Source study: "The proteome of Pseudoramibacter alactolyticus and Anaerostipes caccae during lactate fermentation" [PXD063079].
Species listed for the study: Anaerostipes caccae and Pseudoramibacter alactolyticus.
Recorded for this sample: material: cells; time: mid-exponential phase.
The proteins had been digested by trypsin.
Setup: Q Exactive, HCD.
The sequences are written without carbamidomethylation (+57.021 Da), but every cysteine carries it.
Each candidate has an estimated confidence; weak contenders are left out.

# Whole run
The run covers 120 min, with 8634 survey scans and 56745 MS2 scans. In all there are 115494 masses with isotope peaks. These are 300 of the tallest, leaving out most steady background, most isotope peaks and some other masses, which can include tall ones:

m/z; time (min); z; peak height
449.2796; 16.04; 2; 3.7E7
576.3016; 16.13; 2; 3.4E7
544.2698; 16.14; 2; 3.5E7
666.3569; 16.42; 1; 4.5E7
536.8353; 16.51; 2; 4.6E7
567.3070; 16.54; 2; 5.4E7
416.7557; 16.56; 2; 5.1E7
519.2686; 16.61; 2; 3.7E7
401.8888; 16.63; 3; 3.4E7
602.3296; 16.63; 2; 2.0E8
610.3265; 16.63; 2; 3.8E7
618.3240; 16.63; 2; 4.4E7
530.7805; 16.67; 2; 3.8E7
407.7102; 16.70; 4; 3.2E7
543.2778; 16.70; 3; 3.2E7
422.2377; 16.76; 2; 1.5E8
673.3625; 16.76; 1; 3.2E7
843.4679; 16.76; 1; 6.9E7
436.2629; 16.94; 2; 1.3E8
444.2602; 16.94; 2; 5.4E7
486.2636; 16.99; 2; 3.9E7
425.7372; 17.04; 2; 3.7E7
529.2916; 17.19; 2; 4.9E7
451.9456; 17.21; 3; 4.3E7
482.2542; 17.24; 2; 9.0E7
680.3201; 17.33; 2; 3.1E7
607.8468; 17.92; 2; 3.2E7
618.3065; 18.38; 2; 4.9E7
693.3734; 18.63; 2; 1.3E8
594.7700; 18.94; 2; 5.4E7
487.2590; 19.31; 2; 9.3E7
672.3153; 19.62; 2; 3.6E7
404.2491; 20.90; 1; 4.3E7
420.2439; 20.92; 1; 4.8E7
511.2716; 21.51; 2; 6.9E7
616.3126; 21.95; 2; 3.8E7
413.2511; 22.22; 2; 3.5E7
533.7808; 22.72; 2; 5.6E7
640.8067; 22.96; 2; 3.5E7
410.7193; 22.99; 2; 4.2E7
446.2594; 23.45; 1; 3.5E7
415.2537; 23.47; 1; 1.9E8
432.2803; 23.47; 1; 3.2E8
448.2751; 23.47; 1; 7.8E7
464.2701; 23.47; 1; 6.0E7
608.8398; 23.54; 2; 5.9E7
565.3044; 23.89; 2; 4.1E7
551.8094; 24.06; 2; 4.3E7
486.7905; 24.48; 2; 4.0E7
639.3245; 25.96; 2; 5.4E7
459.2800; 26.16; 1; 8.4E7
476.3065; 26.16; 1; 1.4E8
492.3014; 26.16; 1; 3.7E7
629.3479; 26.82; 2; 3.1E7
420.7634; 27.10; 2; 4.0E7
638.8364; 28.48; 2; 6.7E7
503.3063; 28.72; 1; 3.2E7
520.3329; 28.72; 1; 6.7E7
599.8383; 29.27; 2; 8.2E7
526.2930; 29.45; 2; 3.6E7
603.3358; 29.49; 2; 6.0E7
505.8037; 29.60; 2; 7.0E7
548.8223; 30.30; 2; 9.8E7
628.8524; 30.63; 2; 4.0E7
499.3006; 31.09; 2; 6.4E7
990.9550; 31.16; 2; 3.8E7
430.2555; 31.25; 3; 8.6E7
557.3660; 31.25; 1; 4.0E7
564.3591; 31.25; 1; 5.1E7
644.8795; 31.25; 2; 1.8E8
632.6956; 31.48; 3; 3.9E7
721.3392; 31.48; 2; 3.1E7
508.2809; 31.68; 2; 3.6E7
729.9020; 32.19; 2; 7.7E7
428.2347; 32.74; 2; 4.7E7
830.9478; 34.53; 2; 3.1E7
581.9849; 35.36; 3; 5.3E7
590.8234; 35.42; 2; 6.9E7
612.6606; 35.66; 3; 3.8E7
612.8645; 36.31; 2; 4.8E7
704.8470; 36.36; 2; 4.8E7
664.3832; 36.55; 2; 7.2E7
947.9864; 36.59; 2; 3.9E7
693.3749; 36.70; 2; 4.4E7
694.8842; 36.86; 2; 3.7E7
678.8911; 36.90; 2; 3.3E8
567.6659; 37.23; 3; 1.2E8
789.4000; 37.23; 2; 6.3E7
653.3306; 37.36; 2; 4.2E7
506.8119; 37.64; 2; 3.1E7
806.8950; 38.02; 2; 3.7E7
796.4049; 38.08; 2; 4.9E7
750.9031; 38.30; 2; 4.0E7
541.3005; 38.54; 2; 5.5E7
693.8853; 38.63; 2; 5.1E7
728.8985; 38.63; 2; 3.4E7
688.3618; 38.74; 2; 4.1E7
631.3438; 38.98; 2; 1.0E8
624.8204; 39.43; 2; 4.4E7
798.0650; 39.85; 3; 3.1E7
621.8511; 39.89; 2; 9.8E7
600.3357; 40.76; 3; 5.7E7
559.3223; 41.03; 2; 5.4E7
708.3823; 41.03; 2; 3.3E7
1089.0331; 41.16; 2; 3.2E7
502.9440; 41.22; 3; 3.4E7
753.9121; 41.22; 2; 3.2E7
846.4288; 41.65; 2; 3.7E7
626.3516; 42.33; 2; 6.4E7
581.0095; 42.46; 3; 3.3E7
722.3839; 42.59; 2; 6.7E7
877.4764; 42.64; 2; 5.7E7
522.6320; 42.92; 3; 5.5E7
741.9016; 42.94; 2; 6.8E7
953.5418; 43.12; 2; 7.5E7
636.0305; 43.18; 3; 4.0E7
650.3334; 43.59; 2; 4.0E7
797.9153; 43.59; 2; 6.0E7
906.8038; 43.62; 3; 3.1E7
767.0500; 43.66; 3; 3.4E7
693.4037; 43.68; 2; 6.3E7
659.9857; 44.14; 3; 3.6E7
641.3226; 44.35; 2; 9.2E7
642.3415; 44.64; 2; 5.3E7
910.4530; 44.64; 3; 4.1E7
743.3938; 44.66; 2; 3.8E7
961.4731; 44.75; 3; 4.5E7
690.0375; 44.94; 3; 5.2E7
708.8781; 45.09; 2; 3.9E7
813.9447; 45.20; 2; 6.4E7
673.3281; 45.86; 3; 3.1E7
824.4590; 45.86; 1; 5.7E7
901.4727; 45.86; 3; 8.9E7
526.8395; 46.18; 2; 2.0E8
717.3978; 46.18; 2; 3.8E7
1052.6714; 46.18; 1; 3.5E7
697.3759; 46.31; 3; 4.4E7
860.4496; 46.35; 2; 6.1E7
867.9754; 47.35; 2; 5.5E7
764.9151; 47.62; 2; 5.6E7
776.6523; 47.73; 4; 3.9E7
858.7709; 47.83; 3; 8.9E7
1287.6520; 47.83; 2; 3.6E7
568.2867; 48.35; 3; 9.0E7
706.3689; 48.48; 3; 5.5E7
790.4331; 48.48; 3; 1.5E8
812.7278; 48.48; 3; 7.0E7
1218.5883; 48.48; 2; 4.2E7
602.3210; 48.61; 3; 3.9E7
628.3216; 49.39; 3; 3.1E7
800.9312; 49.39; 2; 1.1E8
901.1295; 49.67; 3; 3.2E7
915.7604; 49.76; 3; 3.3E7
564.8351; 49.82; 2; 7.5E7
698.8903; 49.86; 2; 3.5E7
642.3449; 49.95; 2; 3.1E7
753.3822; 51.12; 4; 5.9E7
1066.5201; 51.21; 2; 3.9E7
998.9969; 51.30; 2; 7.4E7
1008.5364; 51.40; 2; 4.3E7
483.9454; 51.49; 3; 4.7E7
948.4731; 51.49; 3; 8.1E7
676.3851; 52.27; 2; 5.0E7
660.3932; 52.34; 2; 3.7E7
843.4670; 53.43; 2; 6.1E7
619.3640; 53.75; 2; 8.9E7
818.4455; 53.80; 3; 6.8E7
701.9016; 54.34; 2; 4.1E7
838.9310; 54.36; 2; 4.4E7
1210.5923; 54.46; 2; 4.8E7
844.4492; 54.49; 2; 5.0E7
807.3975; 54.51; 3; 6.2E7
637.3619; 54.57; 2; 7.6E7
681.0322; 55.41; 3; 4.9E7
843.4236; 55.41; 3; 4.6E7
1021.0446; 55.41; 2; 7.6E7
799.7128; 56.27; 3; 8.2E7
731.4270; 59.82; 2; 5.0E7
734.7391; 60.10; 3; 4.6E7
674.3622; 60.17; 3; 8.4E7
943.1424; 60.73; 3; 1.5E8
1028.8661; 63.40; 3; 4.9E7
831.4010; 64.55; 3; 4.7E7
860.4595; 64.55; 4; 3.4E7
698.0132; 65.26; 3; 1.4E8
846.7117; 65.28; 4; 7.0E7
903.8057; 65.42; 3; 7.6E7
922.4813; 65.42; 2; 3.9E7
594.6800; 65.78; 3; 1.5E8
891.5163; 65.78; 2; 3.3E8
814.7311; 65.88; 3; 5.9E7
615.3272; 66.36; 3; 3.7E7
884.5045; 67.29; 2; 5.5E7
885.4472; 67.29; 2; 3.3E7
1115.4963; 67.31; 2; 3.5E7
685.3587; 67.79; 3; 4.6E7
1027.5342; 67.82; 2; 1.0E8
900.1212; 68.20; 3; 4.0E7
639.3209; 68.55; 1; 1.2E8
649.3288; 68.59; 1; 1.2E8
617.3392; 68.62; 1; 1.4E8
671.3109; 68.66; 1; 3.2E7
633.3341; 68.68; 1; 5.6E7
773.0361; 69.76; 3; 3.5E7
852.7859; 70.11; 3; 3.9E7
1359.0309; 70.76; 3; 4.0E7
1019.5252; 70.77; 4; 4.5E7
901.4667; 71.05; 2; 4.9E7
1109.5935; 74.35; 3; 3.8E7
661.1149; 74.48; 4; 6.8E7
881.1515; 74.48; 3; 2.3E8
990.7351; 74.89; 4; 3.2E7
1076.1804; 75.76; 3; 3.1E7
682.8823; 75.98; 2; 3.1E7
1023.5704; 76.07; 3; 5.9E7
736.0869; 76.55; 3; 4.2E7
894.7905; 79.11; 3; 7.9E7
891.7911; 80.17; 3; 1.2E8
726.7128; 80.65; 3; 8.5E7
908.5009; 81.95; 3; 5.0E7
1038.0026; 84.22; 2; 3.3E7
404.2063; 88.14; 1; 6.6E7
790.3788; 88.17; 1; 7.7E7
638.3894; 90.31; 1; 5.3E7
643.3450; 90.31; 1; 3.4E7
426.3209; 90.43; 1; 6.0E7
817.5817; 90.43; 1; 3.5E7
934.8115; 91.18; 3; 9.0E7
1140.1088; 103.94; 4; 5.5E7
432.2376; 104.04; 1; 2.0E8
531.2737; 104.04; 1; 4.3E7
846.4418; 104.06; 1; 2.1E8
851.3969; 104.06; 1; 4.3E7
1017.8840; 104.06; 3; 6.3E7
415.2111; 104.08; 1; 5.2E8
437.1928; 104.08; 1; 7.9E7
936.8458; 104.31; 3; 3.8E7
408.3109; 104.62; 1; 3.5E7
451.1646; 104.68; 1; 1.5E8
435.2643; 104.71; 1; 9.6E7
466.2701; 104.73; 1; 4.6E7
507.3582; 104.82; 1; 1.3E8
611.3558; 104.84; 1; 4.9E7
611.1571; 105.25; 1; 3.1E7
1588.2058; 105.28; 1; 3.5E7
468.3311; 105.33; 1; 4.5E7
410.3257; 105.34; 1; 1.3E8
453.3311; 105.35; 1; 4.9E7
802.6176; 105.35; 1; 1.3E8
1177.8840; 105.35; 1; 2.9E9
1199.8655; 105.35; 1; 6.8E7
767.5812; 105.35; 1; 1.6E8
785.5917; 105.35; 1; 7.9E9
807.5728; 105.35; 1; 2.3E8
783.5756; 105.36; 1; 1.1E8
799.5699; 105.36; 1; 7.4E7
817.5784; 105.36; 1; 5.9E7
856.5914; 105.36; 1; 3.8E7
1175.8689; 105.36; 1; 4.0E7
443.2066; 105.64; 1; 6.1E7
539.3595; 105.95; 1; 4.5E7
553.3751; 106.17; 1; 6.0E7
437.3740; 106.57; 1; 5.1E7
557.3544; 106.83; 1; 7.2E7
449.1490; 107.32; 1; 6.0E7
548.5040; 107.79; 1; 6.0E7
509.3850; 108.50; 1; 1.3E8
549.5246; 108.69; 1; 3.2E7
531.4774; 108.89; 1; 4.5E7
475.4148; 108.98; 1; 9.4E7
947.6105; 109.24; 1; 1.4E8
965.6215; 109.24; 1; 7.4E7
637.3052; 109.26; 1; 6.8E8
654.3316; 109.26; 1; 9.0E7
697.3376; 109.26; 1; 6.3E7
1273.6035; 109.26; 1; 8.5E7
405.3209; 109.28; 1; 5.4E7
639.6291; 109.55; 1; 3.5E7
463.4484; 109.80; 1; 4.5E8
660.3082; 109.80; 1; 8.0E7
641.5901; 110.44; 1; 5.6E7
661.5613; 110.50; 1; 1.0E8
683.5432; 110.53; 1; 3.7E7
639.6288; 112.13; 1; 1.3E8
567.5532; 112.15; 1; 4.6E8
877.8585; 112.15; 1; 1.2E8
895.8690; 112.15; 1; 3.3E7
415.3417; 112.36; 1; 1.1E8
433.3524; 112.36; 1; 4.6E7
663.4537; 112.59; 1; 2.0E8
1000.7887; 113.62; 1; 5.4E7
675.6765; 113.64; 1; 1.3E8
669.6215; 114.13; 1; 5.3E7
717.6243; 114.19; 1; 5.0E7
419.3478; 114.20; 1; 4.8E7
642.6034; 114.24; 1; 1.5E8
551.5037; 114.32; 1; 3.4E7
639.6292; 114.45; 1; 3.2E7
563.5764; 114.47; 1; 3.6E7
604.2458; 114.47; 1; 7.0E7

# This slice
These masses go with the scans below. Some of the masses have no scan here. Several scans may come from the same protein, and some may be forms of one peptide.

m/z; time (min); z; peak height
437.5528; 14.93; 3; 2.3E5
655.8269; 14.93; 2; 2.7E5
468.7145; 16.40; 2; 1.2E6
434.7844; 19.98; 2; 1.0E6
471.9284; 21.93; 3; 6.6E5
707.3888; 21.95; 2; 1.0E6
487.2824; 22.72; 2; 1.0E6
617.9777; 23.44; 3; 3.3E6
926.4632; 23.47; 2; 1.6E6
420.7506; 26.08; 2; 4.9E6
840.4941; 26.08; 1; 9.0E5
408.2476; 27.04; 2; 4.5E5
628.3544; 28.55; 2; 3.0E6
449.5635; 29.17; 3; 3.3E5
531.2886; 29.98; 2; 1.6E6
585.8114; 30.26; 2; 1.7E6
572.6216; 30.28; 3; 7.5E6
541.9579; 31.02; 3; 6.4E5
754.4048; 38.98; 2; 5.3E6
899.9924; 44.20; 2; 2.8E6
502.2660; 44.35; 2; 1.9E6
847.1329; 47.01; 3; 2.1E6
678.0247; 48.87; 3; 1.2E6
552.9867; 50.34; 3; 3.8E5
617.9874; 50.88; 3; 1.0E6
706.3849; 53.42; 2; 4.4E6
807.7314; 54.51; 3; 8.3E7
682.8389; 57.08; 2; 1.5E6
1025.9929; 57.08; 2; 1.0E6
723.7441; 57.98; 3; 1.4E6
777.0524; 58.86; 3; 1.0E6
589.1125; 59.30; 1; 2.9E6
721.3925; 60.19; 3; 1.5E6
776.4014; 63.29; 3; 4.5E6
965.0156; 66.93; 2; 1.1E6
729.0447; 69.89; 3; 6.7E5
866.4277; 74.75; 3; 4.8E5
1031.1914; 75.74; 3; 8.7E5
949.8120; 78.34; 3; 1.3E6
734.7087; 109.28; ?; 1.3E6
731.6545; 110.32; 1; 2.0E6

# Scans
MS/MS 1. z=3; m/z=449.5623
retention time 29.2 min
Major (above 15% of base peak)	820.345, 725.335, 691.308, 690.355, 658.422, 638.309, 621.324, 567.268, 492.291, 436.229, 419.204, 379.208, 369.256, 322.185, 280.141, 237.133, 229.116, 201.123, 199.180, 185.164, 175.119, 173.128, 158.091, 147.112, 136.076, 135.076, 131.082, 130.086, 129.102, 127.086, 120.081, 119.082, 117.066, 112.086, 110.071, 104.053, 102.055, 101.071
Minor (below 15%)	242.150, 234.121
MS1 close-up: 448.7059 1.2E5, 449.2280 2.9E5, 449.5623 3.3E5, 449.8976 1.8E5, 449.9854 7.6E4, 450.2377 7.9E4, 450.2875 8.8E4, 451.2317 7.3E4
Peak annotations: 102.055 is imm E; 104.053 is imm M; 110.071 is imm H; 112.086 is imm R-NH3; 120.081 is imm F; 158.091 is y1-NH3+; 175.119 is y1+; 237.133 is int(HV); 280.141 is b3+; 322.185 is y2+; 379.208 is b4+; 419.204 is y3-NH3+; 436.229 is y3+; 492.291 is b5+; 567.268 is y4+; 621.324 is b6+; 638.309 is y5+; 690.355 is b7-H2O+; 725.335 is y6+
ID: AAHVLESAMNFR picked at isotope +1
Confidence: 0.99
From: Glutamyl-tRNA(Gln) amidotransferase subunit A (gatA, E6MEU2)

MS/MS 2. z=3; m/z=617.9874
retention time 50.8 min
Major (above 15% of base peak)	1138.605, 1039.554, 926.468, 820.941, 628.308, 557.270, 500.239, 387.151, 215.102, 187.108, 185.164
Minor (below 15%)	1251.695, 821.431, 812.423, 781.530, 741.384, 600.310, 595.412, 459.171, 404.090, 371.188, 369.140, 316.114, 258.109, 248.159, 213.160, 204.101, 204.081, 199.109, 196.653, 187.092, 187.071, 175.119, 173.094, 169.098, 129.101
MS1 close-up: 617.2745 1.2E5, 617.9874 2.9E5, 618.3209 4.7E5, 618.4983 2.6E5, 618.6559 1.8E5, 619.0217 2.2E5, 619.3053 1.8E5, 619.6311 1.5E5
Peak annotations: 129.101 is y1-H2O+; 173.094 is y3-H2O++; 185.164 is int(IV-CO); 187.071 is int(DA); 187.108 is a2+; 213.160 is int(IV); 215.102 is b2+; 248.159 is y2+; 258.109 is int(DAA); 316.114 is int(EDA); 371.188 is int(DAAI); 387.151 is int(EDAA); 459.171 is b4+; 500.239 is y4+; 557.270 is y5+; 628.308 is y6+; 741.384 is y7+; 812.423 is y8+; 926.468 is b9+; 1039.554 is y10+; 1138.605 is y11+; 1251.695 is y12+
ID: DVEDAAIVLNAIAGHDTK
Confidence: 0.99
From: Glutamyl-tRNA(Gln) amidotransferase subunit A (gatA, E6MEU2)

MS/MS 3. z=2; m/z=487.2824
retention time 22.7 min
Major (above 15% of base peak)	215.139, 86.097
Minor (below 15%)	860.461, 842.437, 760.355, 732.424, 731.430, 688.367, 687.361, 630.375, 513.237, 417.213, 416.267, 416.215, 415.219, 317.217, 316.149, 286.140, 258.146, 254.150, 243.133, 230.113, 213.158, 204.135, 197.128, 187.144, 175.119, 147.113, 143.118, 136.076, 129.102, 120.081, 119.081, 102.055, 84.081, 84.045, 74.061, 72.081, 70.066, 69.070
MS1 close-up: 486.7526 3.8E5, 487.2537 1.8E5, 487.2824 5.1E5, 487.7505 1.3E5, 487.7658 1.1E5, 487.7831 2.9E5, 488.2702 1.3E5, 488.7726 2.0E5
Peak annotations: 72.081 is imm V; 74.061 is imm T; 84.045 is imm E-H2O; 84.081 is imm K-NH3; 86.097 is imm L/I; 102.055 is imm E; 129.102 is y1-H2O+; 147.113 is y1+; 204.135 is y2+; 213.158 is int(VI); 215.139 is a2+; 243.133 is b2+; 316.149 is int(TDV); 317.217 is y3+; 415.219 is int(TDVV); 630.375 is y6+; 731.430 is y7+; 860.461 is y8+
ID: IETDVVIGK
Confidence: 0.98
From: Glutamate synthase (NADPH), homotetrameric (gltA, E6MJA8)

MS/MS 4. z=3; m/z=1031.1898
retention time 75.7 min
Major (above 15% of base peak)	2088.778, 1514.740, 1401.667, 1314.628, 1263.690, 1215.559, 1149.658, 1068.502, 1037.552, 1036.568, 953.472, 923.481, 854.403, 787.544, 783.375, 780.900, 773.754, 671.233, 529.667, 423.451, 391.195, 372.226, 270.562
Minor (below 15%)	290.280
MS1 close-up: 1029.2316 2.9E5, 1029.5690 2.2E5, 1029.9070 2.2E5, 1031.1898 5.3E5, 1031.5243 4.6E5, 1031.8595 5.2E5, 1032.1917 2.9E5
Peak annotations: 391.195 is y3+; 780.900 is b14-NH3++; 783.375 is y6+; 854.403 is y7+; 923.481 is b8+; 953.472 is y8+; 1036.568 is b9+; 1068.502 is y9+; 1149.658 is b10+; 1215.559 is y10+; 1263.690 is b11+; 1314.628 is y11+; 1401.667 is y12+; 1514.740 is y13+
ID: LTIHETLDLLNQGELSVFDVAQTYTDR
Confidence: 0.99
From: Glutamyl-tRNA(Gln) amidotransferase subunit A (gatA, E6MEU2)

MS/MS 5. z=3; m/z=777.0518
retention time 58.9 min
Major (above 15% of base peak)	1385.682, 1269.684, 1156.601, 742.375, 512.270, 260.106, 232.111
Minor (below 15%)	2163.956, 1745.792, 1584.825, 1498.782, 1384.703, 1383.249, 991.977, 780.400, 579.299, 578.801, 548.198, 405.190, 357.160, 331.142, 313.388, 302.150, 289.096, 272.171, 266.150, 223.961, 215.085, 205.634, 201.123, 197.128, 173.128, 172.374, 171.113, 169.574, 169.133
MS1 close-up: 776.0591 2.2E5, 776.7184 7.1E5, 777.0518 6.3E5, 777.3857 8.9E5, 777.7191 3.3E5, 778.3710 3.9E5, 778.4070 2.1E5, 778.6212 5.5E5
Peak annotations: 169.133 is int(PV-CO); 171.113 is int(VA); 173.128 is int(SI-CO); 197.128 is int(PV); 201.123 is int(SI); 232.111 is a2+; 260.106 is b2+; 289.096 is int(AGC); 302.150 is int(PGF); 331.142 is b3+; 357.160 is int(CPV); 512.270 is int(PVSID); 548.198 is b5+; 578.801 is y10++; 579.299 is y10++ isotope; 742.375 is y6+; 1156.601 is y10+; 1269.684 is y11+; 1384.703 is y12+; 1584.825 is y14+
ID: CVAGCPVSIDIPGFIHEVTEK picked at isotope +1
Confidence: 0.90
From: Glutamate synthase (NADPH), homotetrameric (gltA, E6MJA8)

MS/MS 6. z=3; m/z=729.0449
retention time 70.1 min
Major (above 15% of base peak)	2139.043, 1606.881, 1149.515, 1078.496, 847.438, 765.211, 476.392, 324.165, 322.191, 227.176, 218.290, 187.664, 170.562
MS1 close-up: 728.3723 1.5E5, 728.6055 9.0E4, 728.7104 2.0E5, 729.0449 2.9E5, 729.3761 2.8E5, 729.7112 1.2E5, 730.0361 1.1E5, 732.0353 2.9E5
Peak annotations: 847.438 is y8+; 1078.496 is y10+; 1149.515 is y11+
ID: QALAVYYIIACAEASSNLAR picked at isotope +1
Confidence: 0.60
From: Glutamyl-tRNA(Gln) amidotransferase subunit A (gatA, E6MEU2), if the peptide is right

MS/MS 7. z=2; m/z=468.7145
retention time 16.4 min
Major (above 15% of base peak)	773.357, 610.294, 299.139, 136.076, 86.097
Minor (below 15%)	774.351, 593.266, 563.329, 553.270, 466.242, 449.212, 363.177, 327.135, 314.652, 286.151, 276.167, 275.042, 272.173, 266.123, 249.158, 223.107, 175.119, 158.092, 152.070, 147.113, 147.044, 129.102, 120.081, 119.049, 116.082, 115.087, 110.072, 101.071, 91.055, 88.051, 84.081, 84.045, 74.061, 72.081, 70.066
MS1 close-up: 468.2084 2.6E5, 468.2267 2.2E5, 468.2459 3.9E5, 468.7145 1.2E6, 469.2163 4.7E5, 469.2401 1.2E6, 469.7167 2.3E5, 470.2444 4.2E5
Peak annotations: 84.045 is imm Q-NH3; 101.071 is imm Q; 136.076 is imm Y; 158.092 is y1-NH3+; 175.119 is y1+; 286.151 is y2-NH3+; 299.139 is a2+; 327.135 is b2+; 449.212 is y3-NH3+; 466.242 is y3+; 553.270 is y4+; 593.266 is y5-NH3+; 610.294 is y5+; 773.357 is y6+
ID: YYGSYQR
Confidence: 0.99
From: Hsp20/alpha crystallin family protein (HMP0721_1947, E6MIW2)

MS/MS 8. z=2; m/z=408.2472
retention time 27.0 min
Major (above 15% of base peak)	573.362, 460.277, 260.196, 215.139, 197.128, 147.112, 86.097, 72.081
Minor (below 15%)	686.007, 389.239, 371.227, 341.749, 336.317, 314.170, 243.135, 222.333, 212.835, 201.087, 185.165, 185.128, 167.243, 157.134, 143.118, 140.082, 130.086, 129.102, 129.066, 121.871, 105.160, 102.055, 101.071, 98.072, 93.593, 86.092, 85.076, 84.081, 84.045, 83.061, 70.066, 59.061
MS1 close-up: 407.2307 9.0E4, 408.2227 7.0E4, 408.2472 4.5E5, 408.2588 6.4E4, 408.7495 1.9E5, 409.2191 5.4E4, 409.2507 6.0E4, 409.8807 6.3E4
Peak annotations: 84.045 is imm E-H2O; 84.081 is imm K-NH3; 86.097 is imm L/I; 102.055 is a1+; 129.102 is y1-H2O+; 130.086 is y1-NH3+; 147.112 is y1+; 157.134 is int(LA-CO); 185.128 is int(LA); 201.087 is int(AE); 215.139 is a2+; 243.135 is b2+; 260.196 is y2+; 314.170 is int(LAE); 371.227 is y3-H2O+; 389.239 is y3+; 460.277 is y4+; 573.362 is y5+
ID: EILAELK
Confidence: 0.90
From: Small ribosomal subunit protein uS13 (rpsM, E6MHK0)

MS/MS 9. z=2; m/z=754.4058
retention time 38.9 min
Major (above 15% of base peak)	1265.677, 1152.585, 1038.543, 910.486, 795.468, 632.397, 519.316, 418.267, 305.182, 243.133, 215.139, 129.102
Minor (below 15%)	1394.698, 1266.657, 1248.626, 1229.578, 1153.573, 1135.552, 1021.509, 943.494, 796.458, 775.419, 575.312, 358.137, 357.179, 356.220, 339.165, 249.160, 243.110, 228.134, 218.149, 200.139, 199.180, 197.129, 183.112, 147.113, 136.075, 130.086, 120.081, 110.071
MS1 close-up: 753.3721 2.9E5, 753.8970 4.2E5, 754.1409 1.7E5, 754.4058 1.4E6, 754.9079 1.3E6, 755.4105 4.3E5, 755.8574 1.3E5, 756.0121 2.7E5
Peak annotations: 129.102 is y1-H2O+; 130.086 is y1-NH3+; 136.075 is imm Y; 147.113 is y1+; 200.139 is y2-H2O+; 215.139 is a2+; 218.149 is y2+; 228.134 is int(LN); 243.110 is int(NQ); 243.133 is b2+; 305.182 is y3+; 339.165 is int(ELN-H2O); 356.220 is b3+; 357.179 is int(ELN); 358.137 is int(NQD); 418.267 is y4+; 519.316 is y5+; 632.397 is y6+; 795.468 is y7+; 910.486 is y8+; 1021.509 is y9-NH3+; 1038.543 is y9+; 1135.552 is y10-NH3+; 1152.585 is y10+; 1248.626 is y11-NH3+; 1265.677 is y11+; 1394.698 is y12+
ID: IELNQDYLTISAK
Confidence: 0.99
From: Hsp20/alpha crystallin family protein (HMP0721_1947, E6MIW2)

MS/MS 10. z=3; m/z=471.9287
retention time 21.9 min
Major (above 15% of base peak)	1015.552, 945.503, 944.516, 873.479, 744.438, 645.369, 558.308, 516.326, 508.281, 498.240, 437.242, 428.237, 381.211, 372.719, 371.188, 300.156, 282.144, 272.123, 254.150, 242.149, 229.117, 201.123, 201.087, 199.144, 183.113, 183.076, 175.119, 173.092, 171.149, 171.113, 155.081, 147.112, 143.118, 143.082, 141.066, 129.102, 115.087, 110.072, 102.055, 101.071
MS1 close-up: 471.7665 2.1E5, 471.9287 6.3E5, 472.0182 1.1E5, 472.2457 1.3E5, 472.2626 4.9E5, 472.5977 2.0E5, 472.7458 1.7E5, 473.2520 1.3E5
Peak annotations: 102.055 is a1+; 115.087 is int(AA-CO); 143.082 is int(AA); 143.118 is int(AV-CO); 171.113 is int(AV); 171.149 is int(VV-CO); 173.092 is a2+; 175.119 is y1+; 183.076 is b2-H2O+; 199.144 is int(VV); 201.087 is b2+; 201.123 is int(EV-CO); 229.117 is int(EV); 242.149 is int(VAA); 272.123 is int(AAE); 282.144 is b3-H2O+; 300.156 is b3+; 372.719 is y6++; 381.211 is b4-H2O+; 428.237 is y7-H2O++; 437.242 is y7++; 508.281 is y9++; 516.326 is y4+; 645.369 is y5+; 744.438 is y6+; 873.479 is y7+; 944.516 is y8+; 1015.552 is y9+
ID: EAVVAAEVENVKR
Confidence: 0.99
From: Glutamate synthase (NADPH), homotetrameric (gltA, E6MJA8)

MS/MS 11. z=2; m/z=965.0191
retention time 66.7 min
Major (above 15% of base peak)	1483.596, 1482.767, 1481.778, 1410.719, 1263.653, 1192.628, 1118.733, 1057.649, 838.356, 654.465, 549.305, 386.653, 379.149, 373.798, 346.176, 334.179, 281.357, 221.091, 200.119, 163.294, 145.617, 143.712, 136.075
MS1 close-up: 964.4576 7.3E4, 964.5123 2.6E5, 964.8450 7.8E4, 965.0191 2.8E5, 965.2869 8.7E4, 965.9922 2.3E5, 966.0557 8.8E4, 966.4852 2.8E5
Peak annotations: 136.075 is imm Y; 221.091 is b2+; 334.179 is b3+; 346.176 is int(PFT); 549.305 is y5+; 1192.628 is y11+; 1263.653 is y12+; 1410.719 is y13+; 1481.778 is y14+
ID: YGLIAFASSLDQIGPFTK picked at isotope +1
Confidence: 0.90
From: Glutamyl-tRNA(Gln) amidotransferase subunit A (gatA, E6MEU2)

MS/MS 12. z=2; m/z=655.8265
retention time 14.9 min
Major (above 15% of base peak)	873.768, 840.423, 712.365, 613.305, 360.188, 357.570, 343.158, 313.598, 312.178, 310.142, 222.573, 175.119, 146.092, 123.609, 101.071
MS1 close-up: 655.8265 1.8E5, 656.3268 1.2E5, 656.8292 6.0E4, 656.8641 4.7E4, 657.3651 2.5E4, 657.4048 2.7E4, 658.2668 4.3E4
Peak annotations: 101.071 is imm Q; 175.119 is y1+; 312.178 is y2+; 343.158 is b3+; 613.305 is y5+; 712.365 is y6+; 840.423 is y7+
ID: VDQQQVETAHR
Confidence: 0.99
From: Hsp20/alpha crystallin family protein (HMP0721_1947, E6MIW2)

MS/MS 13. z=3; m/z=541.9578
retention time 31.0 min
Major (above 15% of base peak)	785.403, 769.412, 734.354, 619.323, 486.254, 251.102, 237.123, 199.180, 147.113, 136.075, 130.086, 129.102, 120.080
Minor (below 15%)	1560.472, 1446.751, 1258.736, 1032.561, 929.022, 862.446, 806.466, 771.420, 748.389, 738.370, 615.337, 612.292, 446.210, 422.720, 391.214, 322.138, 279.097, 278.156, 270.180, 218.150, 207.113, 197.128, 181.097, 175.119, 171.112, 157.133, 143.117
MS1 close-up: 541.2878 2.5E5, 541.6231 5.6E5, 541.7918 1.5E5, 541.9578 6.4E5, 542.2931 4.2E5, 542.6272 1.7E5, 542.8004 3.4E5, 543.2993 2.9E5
Peak annotations: 129.102 is y1-H2O+; 130.086 is y1-NH3+; 136.075 is imm Y; 147.113 is y1+; 278.156 is y2+; 422.720 is y8-H2O++; 446.210 is y4-NH3+; 619.323 is y6+; 734.354 is y7+; 862.446 is y8+; 1032.561 is y10+
ID: KDYLAGLKDGVQGMK picked at isotope +1
Confidence: 0.90
From: Glutamyl-tRNA(Gln) amidotransferase subunit A (gatA, E6MEU2)

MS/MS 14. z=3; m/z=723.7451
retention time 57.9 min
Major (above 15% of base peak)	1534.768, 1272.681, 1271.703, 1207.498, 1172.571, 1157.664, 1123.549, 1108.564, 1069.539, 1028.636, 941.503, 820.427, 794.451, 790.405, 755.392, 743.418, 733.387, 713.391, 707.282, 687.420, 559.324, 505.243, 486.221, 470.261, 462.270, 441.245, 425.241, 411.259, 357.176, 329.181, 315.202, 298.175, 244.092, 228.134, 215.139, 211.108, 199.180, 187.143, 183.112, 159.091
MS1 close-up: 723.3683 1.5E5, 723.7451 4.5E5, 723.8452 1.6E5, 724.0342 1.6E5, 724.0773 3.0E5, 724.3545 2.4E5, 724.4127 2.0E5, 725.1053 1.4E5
Peak annotations: 187.143 is int(LT-CO); 211.108 is b2-NH3+; 215.139 is int(LT); 228.134 is b2+; 244.092 is int(NE); 298.175 is y3-NH3+; 315.202 is y3+; 329.181 is a3+; 357.176 is b3+; 462.270 is y4+; 470.261 is b4+; 486.221 is int(INEE); 559.324 is y5+; 687.420 is y6+; 743.418 is y13++; 1157.664 is y10+; 1271.703 is y11+
ID: LNELLTTINEELVKPFPAK
Confidence: 0.99
From: Transcriptional regulator, MarR family (HMP0721_1680, E6MHX5)

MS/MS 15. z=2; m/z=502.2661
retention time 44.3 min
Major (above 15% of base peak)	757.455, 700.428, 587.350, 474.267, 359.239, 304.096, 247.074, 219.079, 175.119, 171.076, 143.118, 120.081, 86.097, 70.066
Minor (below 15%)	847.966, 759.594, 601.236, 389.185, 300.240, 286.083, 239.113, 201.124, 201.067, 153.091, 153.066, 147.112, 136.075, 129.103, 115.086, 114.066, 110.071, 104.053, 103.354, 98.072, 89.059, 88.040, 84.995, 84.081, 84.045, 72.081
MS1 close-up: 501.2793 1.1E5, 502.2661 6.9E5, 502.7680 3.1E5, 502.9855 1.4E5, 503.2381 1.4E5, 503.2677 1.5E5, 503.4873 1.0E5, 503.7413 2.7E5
Peak annotations: 86.097 is imm L/I; 88.040 is a1+; 104.053 is imm M; 175.119 is y1+; 219.079 is a2+; 247.074 is b2+; 286.083 is b3-H2O+; 304.096 is b3+; 359.239 is y3+; 474.267 is y4+; 587.350 is y5+; 700.428 is y6+; 757.455 is y7+
ID: DMGILDAIR
Confidence: 0.99
From: Hydrid cluster protein-associated redox disulfide domain protein (HMP0721_0946, E6MG13)

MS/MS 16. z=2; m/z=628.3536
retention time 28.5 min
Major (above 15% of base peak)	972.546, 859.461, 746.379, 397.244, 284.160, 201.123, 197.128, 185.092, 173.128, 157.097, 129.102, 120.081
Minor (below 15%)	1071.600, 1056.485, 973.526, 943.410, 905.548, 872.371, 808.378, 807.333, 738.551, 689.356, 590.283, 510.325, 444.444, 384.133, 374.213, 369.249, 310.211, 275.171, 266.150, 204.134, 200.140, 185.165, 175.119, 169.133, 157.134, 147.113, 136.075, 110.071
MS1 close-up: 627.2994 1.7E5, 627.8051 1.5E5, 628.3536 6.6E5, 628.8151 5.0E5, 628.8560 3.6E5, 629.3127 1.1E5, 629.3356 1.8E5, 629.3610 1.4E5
Peak annotations: -
ID: no confident match

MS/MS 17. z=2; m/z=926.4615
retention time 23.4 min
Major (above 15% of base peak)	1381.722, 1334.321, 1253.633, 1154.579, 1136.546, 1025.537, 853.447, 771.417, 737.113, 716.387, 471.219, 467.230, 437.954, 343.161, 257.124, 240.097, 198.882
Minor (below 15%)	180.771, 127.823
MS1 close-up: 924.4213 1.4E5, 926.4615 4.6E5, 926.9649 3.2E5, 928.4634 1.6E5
Against scan 12, the neutral mass is about 541.27 Da heavier. Recurring here: that scan's b3+. Shifted by that mass: that scan's y1+ to 716.387 (y6+ here), y2+ to 853.447 (y7+ here), y5+ to 1154.579 (y10+ here), y6+ to 1253.633 (y11+ here), y7+ to 1381.722 (y12+ here).
Peak annotations: 257.124 is int(QQ); 343.161 is b3+; 471.219 is b4+; 716.387 is y6+; 853.447 is y7+; 1025.537 is y9+; 1136.546 is b10+; 1154.579 is y10+; 1253.633 is y11+; 1381.722 is y12+
ID: VDQQQVETAHRIEIEG
Confidence: 0.90
From: Hsp20/alpha crystallin family protein (HMP0721_1947, E6MIW2)

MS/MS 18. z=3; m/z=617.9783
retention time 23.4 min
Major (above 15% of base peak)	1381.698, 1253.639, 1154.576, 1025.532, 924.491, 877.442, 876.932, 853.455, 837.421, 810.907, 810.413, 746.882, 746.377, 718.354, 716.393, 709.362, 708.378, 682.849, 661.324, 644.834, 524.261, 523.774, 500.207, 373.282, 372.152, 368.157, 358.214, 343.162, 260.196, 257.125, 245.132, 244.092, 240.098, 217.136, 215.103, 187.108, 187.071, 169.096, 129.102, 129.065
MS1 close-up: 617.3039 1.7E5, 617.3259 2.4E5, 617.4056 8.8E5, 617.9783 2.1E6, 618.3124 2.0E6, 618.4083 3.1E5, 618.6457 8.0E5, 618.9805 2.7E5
The same neutral mass as scan 17, in a different charge state and at about the same time. The peaks in common include that scan's b3+, y6+, y7+, y9+, y10+, y11+ and y12+.
Peak annotations: 187.071 is y2-H2O+; 187.108 is a2+; 215.103 is b2+; 244.092 is int(DQ); 257.125 is int(QQ); 343.162 is b3+; 372.152 is int(DQQ); 500.207 is int(DQQQ); 682.849 is y12-NH3++; 716.393 is y6+; 746.377 is y13-H2O++; 746.882 is y13-NH3++; 810.413 is y14-H2O++; 810.907 is y14-NH3++; 853.455 is y7+; 876.932 is y15++; 924.491 is y8+; 1025.532 is y9+; 1154.576 is y10+; 1253.639 is y11+; 1381.698 is y12+
ID: VDQQQVETAHRIEIEG
Confidence: 0.99
From: Hsp20/alpha crystallin family protein (HMP0721_1947, E6MIW2)

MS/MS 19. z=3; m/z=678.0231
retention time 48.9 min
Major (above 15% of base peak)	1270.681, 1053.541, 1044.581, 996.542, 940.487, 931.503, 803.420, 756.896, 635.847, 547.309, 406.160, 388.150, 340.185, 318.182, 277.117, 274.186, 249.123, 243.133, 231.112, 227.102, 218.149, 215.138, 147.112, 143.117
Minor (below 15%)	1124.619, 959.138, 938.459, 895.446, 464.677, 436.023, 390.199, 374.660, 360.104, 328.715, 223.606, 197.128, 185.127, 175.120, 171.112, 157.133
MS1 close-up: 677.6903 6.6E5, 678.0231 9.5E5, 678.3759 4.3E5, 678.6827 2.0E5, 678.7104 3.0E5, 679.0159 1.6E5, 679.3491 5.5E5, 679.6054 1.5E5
Peak annotations: 147.112 is y1+; 157.133 is int(LA-CO); 185.127 is int(LA); 215.138 is a2+; 218.149 is y2+; 227.102 is int(PE); 243.133 is b2+; 249.123 is int(EF-CO); 277.117 is int(EF); 340.185 is int(ELP); 360.104 is int(DDE); 388.150 is int(EEF-H2O); 390.199 is int(FEL); 406.160 is int(EEF); 635.847 is y11++; 803.420 is y7+; 931.503 is y8+; 1044.581 is y9+; 1270.681 is y11+
ID: LEEFELPEIKDDEILAK picked at isotope +1
Confidence: 0.90
From: GroES-like protein (HMP0721_1131, E6MGJ8)

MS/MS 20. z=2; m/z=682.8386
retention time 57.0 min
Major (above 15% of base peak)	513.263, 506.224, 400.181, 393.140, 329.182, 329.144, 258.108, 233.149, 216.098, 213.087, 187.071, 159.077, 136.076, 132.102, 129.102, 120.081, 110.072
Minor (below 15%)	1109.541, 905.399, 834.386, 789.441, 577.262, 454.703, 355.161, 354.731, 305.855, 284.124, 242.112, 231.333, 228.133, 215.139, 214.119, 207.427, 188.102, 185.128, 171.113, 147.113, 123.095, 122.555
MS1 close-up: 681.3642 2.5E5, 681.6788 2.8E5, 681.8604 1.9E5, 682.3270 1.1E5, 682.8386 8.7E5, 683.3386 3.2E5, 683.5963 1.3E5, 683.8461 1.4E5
Peak annotations: 132.102 is y1+; 136.076 is imm Y; 159.077 is a2+; 185.128 is int(AI); 187.071 is b2+; 188.102 is int(NT-CO); 214.119 is int(AAA); 215.139 is y2-H2O+; 216.098 is int(NT); 228.133 is int(IN); 233.149 is y2+; 258.108 is b3+; 329.144 is b4+; 329.182 is y3-H2O+; 393.140 is int(NDY); 400.181 is b5+; 506.224 is int(INDY); 513.263 is b6+; 834.386 is y7-H2O+; 905.399 is b9+
ID: DAAAAINDYLNTL
Confidence: 0.99
From: Glutamate synthase (NADPH), homotetrameric (gltA, E6MJA8)

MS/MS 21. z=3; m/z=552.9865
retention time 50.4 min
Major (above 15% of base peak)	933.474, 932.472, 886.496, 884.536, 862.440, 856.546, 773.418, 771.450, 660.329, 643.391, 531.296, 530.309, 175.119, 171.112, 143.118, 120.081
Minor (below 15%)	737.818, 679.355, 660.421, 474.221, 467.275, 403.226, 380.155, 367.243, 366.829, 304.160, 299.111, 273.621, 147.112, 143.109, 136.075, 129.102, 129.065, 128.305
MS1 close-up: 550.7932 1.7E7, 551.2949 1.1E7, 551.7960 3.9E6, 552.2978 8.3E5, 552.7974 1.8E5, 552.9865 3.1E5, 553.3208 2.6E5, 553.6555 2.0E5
Peak annotations: 136.075 is imm Y; 175.119 is y1+; 304.160 is y2+; 367.243 is b3+; 403.226 is y3+; 530.309 is b4+; 531.296 is y4+; 643.391 is b5+; 660.329 is y5+; 771.450 is b6+; 773.418 is y6+; 884.536 is b7+; 886.496 is y7+
ID: RPIYLQLIEQVER
Confidence: 0.99
From: Transcriptional regulator, GntR family (HMP0721_0134, E6MDQ2)

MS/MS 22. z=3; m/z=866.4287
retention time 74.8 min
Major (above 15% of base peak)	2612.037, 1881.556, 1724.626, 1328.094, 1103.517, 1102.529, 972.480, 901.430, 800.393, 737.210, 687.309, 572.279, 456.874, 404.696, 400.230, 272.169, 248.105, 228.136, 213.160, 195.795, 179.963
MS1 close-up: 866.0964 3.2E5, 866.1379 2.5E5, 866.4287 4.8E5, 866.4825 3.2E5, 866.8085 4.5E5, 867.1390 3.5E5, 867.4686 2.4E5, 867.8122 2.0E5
Peak annotations: 228.136 is b2+; 272.169 is y2+; 400.230 is y3+; 572.279 is y5+; 687.309 is y6+; 800.393 is y7+; 901.430 is y8+; 972.480 is y9+; 1102.529 is b10+
ID: QVEQFLNDAGVYFLATLDGDQPR picked at isotope +1
Confidence: 0.85
From: Pyridoxamine 5'-phosphate oxidase family protein (HMP0721_2399, E6MK63)

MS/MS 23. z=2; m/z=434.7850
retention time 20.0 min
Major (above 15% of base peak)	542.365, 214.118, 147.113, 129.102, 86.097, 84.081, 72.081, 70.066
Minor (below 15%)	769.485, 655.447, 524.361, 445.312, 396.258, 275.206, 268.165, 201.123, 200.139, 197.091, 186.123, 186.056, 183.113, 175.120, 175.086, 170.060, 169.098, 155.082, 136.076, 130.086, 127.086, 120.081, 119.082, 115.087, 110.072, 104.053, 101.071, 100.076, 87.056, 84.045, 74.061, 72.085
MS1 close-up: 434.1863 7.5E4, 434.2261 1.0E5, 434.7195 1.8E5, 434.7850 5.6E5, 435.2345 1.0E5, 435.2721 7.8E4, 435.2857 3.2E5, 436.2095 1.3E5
Peak annotations: 70.066 is imm P; 72.081 is imm V; 84.081 is imm K-NH3; 86.097 is imm L/I; 87.056 is imm N; 127.086 is int(PG-CO); 129.102 is y1-H2O+; 130.086 is y1-NH3+; 147.113 is y1+; 155.082 is int(PG); 186.123 is a2+; 197.091 is b2-NH3+; 214.118 is b2+; 268.165 is int(LPG); 275.206 is y2+; 396.258 is int(PGLK); 445.312 is y4+; 542.365 is y5+; 655.447 is y6+; 769.485 is y7+
ID: VNLPGLKK
Confidence: 0.99
From: Hsp20/alpha crystallin family protein (HMP0721_1947, E6MIW2)

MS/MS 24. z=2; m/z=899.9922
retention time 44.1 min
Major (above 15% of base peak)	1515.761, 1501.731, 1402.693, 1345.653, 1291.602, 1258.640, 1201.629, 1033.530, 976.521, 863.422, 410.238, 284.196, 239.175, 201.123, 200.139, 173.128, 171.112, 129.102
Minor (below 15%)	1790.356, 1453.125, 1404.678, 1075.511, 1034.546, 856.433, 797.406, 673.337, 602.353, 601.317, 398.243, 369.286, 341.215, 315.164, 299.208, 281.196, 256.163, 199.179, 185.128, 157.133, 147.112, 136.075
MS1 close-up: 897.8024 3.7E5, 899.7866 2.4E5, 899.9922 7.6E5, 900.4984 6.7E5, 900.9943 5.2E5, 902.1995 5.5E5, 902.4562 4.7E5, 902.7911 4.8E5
Peak annotations: 129.102 is y1-H2O+; 147.112 is y1+; 157.133 is int(AI-CO); 171.112 is b2+; 185.128 is int(AI); 200.139 is y2-H2O+; 201.123 is y2-NH3+; 284.196 is b3+; 315.164 is int(IGSG); 601.317 is y12++; 602.353 is y6+; 673.337 is y14++; 863.422 is y8+; 976.521 is y9+; 1033.530 is y10+; 1201.629 is y12+; 1258.640 is y13+; 1345.653 is y14+; 1402.693 is y15+; 1515.761 is y16+
ID: VAIIGSGPAGLTCAAELAK
Confidence: 0.99
From: Glutamate synthase (NADPH), homotetrameric (gltA, E6MJA8)

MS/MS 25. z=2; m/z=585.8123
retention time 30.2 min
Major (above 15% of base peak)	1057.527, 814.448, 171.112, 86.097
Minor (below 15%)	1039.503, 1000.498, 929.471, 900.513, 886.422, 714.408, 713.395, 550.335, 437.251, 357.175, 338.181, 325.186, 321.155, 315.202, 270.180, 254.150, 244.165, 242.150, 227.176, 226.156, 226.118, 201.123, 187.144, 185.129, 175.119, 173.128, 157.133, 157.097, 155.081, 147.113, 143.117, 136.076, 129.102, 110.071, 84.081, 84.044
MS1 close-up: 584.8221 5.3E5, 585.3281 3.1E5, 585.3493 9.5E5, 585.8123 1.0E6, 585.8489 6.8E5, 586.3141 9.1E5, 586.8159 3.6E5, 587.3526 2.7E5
Peak annotations: 86.097 is imm L/I; 136.076 is imm Y; 143.117 is a2+; 171.112 is b2+; 175.119 is y1+; 242.150 is b3+; 321.155 is y2-NH3+; 338.181 is y2+; 357.175 is b4+; 437.251 is y3+; 550.335 is y4+; 713.395 is y5+; 814.448 is y6+; 929.471 is y7+; 1000.498 is y8+; 1057.527 is y9+
ID: LGADTYIVYR
Confidence: 0.99
From: Glutamate synthase (NADPH), homotetrameric (gltA, E6MJA8)
Likely interfering peptide: GVISVTANIAPK/2 at m/z 585.35, with 147.113 is y1+; 157.097 is b2+; 244.165 is y2+; 270.180 is b3+; 315.202 is y3+; 714.408 is y7+; 900.513 is y9+

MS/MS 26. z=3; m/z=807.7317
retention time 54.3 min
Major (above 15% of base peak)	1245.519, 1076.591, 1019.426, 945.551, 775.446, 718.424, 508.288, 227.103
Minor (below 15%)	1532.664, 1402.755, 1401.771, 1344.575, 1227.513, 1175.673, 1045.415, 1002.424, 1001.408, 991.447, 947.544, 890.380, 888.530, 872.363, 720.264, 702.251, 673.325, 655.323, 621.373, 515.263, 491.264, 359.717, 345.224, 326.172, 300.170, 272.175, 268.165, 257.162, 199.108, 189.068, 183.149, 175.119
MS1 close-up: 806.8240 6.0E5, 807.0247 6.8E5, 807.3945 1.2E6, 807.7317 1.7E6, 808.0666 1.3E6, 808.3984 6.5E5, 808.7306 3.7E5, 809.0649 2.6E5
Peak annotations: -
ID: not identified

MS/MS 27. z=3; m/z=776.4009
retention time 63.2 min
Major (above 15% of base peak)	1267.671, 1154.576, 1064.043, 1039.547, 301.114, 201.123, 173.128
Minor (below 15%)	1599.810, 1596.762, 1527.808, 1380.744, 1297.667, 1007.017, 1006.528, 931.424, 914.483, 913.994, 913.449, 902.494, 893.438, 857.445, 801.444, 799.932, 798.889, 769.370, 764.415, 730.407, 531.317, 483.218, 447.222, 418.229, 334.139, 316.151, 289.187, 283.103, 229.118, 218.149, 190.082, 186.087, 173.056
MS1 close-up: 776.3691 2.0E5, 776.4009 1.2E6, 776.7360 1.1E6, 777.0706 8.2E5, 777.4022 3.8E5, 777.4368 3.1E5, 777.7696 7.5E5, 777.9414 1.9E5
Peak annotations: 173.056 is int(DG); 173.128 is a2+; 186.087 is int(GQ); 201.123 is b2+; 218.149 is y2+; 229.118 is int(LD); 289.187 is y3+; 301.114 is int(DGQ); 316.151 is b3+; 334.139 is int(DAF); 418.229 is y4+; 447.222 is int(LDAF); 483.218 is b5-H2O+; 531.317 is y5+; 730.407 is y7+; 764.415 is y14++; 799.932 is y15++; 801.444 is y8+; 857.445 is y16++; 902.494 is y9+; 913.994 is y17++; 1006.528 is y19++; 1039.547 is y10+; 1064.043 is y20++; 1154.576 is y11+; 1267.671 is y12+; 1380.744 is y13+; 1527.808 is y14+
ID: SLDGQLDAFLLDHTAQALEAAK
Confidence: 0.99
From: Glutamyl-tRNA(Gln) amidotransferase subunit A (gatA, E6MEU2)

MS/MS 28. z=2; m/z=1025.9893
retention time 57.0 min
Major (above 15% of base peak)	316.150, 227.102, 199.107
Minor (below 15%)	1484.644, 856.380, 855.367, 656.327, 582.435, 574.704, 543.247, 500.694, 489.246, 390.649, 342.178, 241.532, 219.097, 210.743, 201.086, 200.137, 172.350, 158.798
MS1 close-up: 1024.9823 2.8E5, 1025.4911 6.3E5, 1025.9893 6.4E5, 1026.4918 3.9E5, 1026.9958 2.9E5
Peak annotations: 199.107 is int(PT); 200.137 is a2+; 201.086 is y2-H2O+; 219.097 is y2+; 227.102 is int(PE); 316.150 is y3+; 342.178 is b3+; 489.246 is b4+; 656.327 is int(PTETNI)
ID: NLNFFLSGDAPTETNIPEA picked at isotope +1
Confidence: 0.40
Alternative assignments: NLNFFLSGDAPTETN(+0.98)IPEA - 0.20
From: Hydrid cluster protein-associated redox disulfide domain protein (HMP0721_0946, E6MG13), if the peptide is right

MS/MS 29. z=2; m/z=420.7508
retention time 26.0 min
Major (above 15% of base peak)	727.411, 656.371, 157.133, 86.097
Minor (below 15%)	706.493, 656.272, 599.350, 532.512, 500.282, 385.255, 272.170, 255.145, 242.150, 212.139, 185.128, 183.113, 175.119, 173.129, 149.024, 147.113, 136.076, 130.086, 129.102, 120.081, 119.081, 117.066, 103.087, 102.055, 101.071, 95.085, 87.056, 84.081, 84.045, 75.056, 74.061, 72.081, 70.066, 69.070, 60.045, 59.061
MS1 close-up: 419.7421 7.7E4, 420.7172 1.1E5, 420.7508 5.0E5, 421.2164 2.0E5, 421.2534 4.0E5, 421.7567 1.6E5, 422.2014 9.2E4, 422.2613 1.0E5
Peak annotations: 70.066 is imm P; 72.081 is imm V; 86.097 is imm L/I; 157.133 is a2+; 175.119 is y1+; 185.128 is b2+; 242.150 is b3+; 255.145 is y2-NH3+; 272.170 is y2+; 385.255 is y3+; 500.282 is y4+; 599.350 is y5+; 656.371 is y6+; 727.411 is y7+
ID: IAGVDLPR
Confidence: 0.99
From: Small ribosomal subunit protein uS13 (rpsM, E6MHK0)

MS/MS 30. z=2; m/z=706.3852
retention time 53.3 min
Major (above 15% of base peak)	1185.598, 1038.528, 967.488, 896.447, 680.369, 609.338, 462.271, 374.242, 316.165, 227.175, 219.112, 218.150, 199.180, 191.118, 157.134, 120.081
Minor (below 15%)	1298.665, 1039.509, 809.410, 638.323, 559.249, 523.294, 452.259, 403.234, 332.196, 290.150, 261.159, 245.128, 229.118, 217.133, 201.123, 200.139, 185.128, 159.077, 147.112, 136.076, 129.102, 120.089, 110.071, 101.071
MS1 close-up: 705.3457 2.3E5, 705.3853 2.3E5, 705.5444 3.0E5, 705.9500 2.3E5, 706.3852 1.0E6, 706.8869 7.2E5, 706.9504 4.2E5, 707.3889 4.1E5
Peak annotations: 120.081 is imm F; 129.102 is y1-H2O+; 147.112 is y1+; 159.077 is int(AS); 191.118 is int(FA-CO); 199.180 is a2+; 200.139 is y2-H2O+; 201.123 is y2-NH3+; 217.133 is int(FP-CO); 218.150 is y2+; 219.112 is int(FA); 227.175 is b2+; 245.128 is int(FP); 261.159 is int(LF); 290.150 is int(FAA); 316.165 is int(AFP); 332.196 is int(LFA); 374.242 is b3+; 403.234 is int(LFAA); 462.271 is y4+; 609.338 is y5+; 680.369 is y6+; 809.410 is y7+; 896.447 is y8+; 967.488 is y9+; 1038.528 is y10+; 1185.598 is y11+; 1298.665 is y12+
ID: ILFAASEAFPFAK
Confidence: 0.99
From: Glycogen synthase (glgA, E6MEA2)

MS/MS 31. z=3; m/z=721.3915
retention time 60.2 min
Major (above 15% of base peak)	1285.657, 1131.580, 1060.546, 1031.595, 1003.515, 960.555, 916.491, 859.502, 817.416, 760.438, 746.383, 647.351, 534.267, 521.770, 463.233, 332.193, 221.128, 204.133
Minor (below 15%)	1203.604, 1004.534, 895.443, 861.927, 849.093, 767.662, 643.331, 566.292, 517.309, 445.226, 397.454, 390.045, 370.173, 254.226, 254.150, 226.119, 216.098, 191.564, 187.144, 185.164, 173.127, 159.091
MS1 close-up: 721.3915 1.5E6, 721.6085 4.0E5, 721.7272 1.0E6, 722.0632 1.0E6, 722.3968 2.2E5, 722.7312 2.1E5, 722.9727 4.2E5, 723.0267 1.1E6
Peak annotations: 204.133 is y2+; 216.098 is int(SGA); 332.193 is y4+; 463.233 is y5+; 517.309 is b5+; 521.770 is b12-H2O++; 534.267 is y6+; 566.292 is b13++; 643.331 is b15-H2O++; 647.351 is y7+; 746.383 is b8+; 760.438 is y8+; 817.416 is b9+; 859.502 is y9+; 916.491 is b10+; 960.555 is y10+; 1003.515 is b11+; 1031.595 is y11+; 1060.546 is b12+; 1131.580 is b13+; 1285.657 is b15-H2O+
ID: KGIFAGGDAVSGAATVILAMGAGK
Confidence: 0.99
From: Glutamate synthase (NADPH), homotetrameric (gltA, E6MJA8)

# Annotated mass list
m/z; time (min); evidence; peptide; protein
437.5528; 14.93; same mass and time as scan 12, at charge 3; VDQQQVETAHR; Hsp20/alpha crystallin family protein (E6MIW2)
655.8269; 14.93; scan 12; VDQQQVETAHR; Hsp20/alpha crystallin family protein (E6MIW2)
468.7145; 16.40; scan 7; YYGSYQR; Hsp20/alpha crystallin family protein (E6MIW2)
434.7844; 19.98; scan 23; VNLPGLKK; Hsp20/alpha crystallin family protein (E6MIW2)
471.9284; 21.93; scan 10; EAVVAAEVENVKR; gltA
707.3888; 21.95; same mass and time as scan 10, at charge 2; EAVVAAEVENVKR; gltA
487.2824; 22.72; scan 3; IETDVVIGK; gltA
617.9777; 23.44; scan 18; VDQQQVETAHRIEIEG; Hsp20/alpha crystallin family protein (E6MIW2)
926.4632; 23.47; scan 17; VDQQQVETAHRIEIEG; Hsp20/alpha crystallin family protein (E6MIW2)
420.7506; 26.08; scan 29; IAGVDLPR; rpsM
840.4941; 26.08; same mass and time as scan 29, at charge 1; IAGVDLPR; rpsM
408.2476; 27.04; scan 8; EILAELK; rpsM
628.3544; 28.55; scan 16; unknown; -
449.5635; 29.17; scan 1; AAHVLESAMNFR picked at isotope +1; gatA
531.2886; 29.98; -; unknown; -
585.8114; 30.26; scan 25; LGADTYIVYR; gltA
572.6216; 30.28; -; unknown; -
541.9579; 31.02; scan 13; KDYLAGLKDGVQGMK picked at isotope +1; gatA
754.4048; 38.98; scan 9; IELNQDYLTISAK; Hsp20/alpha crystallin family protein (E6MIW2)
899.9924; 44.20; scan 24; VAIIGSGPAGLTCAAELAK; gltA
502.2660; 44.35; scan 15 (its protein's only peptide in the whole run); DMGILDAIR; Hydrid cluster protein-associated redox disulfide domain protein (E6MG13) (rests on one peptide)
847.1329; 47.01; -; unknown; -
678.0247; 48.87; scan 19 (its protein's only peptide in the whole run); LEEFELPEIKDDEILAK picked at isotope +1; GroES-like protein (E6MGJ8) (rests on one peptide)
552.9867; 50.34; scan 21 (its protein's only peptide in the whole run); RPIYLQLIEQVER; Transcriptional regulator, GntR family (E6MDQ2) (rests on one peptide)
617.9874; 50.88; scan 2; DVEDAAIVLNAIAGHDTK; gatA
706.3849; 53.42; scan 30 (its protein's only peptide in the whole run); ILFAASEAFPFAK; glgA (rests on one peptide)
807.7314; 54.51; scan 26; unknown; -
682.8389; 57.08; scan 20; DAAAAINDYLNTL; gltA
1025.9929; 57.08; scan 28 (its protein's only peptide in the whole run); NLNFFLSGDAPTETNIPEA picked at isotope +1 (only a guess); Hydrid cluster protein-associated redox disulfide domain protein (E6MG13), if the peptide is right (rests on one peptide)
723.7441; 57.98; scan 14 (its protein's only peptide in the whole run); LNELLTTINEELVKPFPAK; Transcriptional regulator, MarR family (E6MHX5) (rests on one peptide)
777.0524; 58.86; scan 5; CVAGCPVSIDIPGFIHEVTEK picked at isotope +1; gltA
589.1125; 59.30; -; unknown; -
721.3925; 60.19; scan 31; KGIFAGGDAVSGAATVILAMGAGK; gltA
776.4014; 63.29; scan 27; SLDGQLDAFLLDHTAQALEAAK; gatA
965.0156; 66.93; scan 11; YGLIAFASSLDQIGPFTK picked at isotope +1; gatA
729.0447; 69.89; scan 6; QALAVYYIIACAEASSNLAR picked at isotope +1 (uncertain); gatA, if the peptide is right
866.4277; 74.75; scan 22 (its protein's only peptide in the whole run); QVEQFLNDAGVYFLATLDGDQPR picked at isotope +1; Pyridoxamine 5'-phosphate oxidase family protein (E6MK63) (rests on one peptide)
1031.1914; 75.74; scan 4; LTIHETLDLLNQGELSVFDVAQTYTDR; gatA
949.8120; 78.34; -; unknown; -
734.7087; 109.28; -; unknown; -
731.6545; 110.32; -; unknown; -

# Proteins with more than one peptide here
- Scans 1, 2, 4, 11, 13 and 27: 6 peptides of Glutamyl-tRNA(Gln) amidotransferase subunit A (gatA, E6MEU2). These scans cover residues 6-32, 35-56, 198-233, 243-257 and 466-477 of its 483 residues. Scan 6 may belong here too.
- Scans 3, 5, 10, 20, 24, 25 and 31: 7 peptides of Glutamate synthase (NADPH), homotetrameric (gltA, E6MJA8). These scans cover residues 50-70, 143-161, 191-203, 208-216, 302-311 and 425-461 of its 461 residues.
- Scans 7, 9, 12, 17, 18 and 23: 5 peptides of Hsp20/alpha crystallin family protein (HMP0721_1947, E6MIW2). These scans cover residues 49-56, 61-73, 93-99 and 128-143 of its 143 residues.
- Scans 8 and 29: 2 peptides of Small ribosomal subunit protein uS13 (rpsM, E6MHK0). These scans cover residues 4-11 and 32-38 of its 122 residues.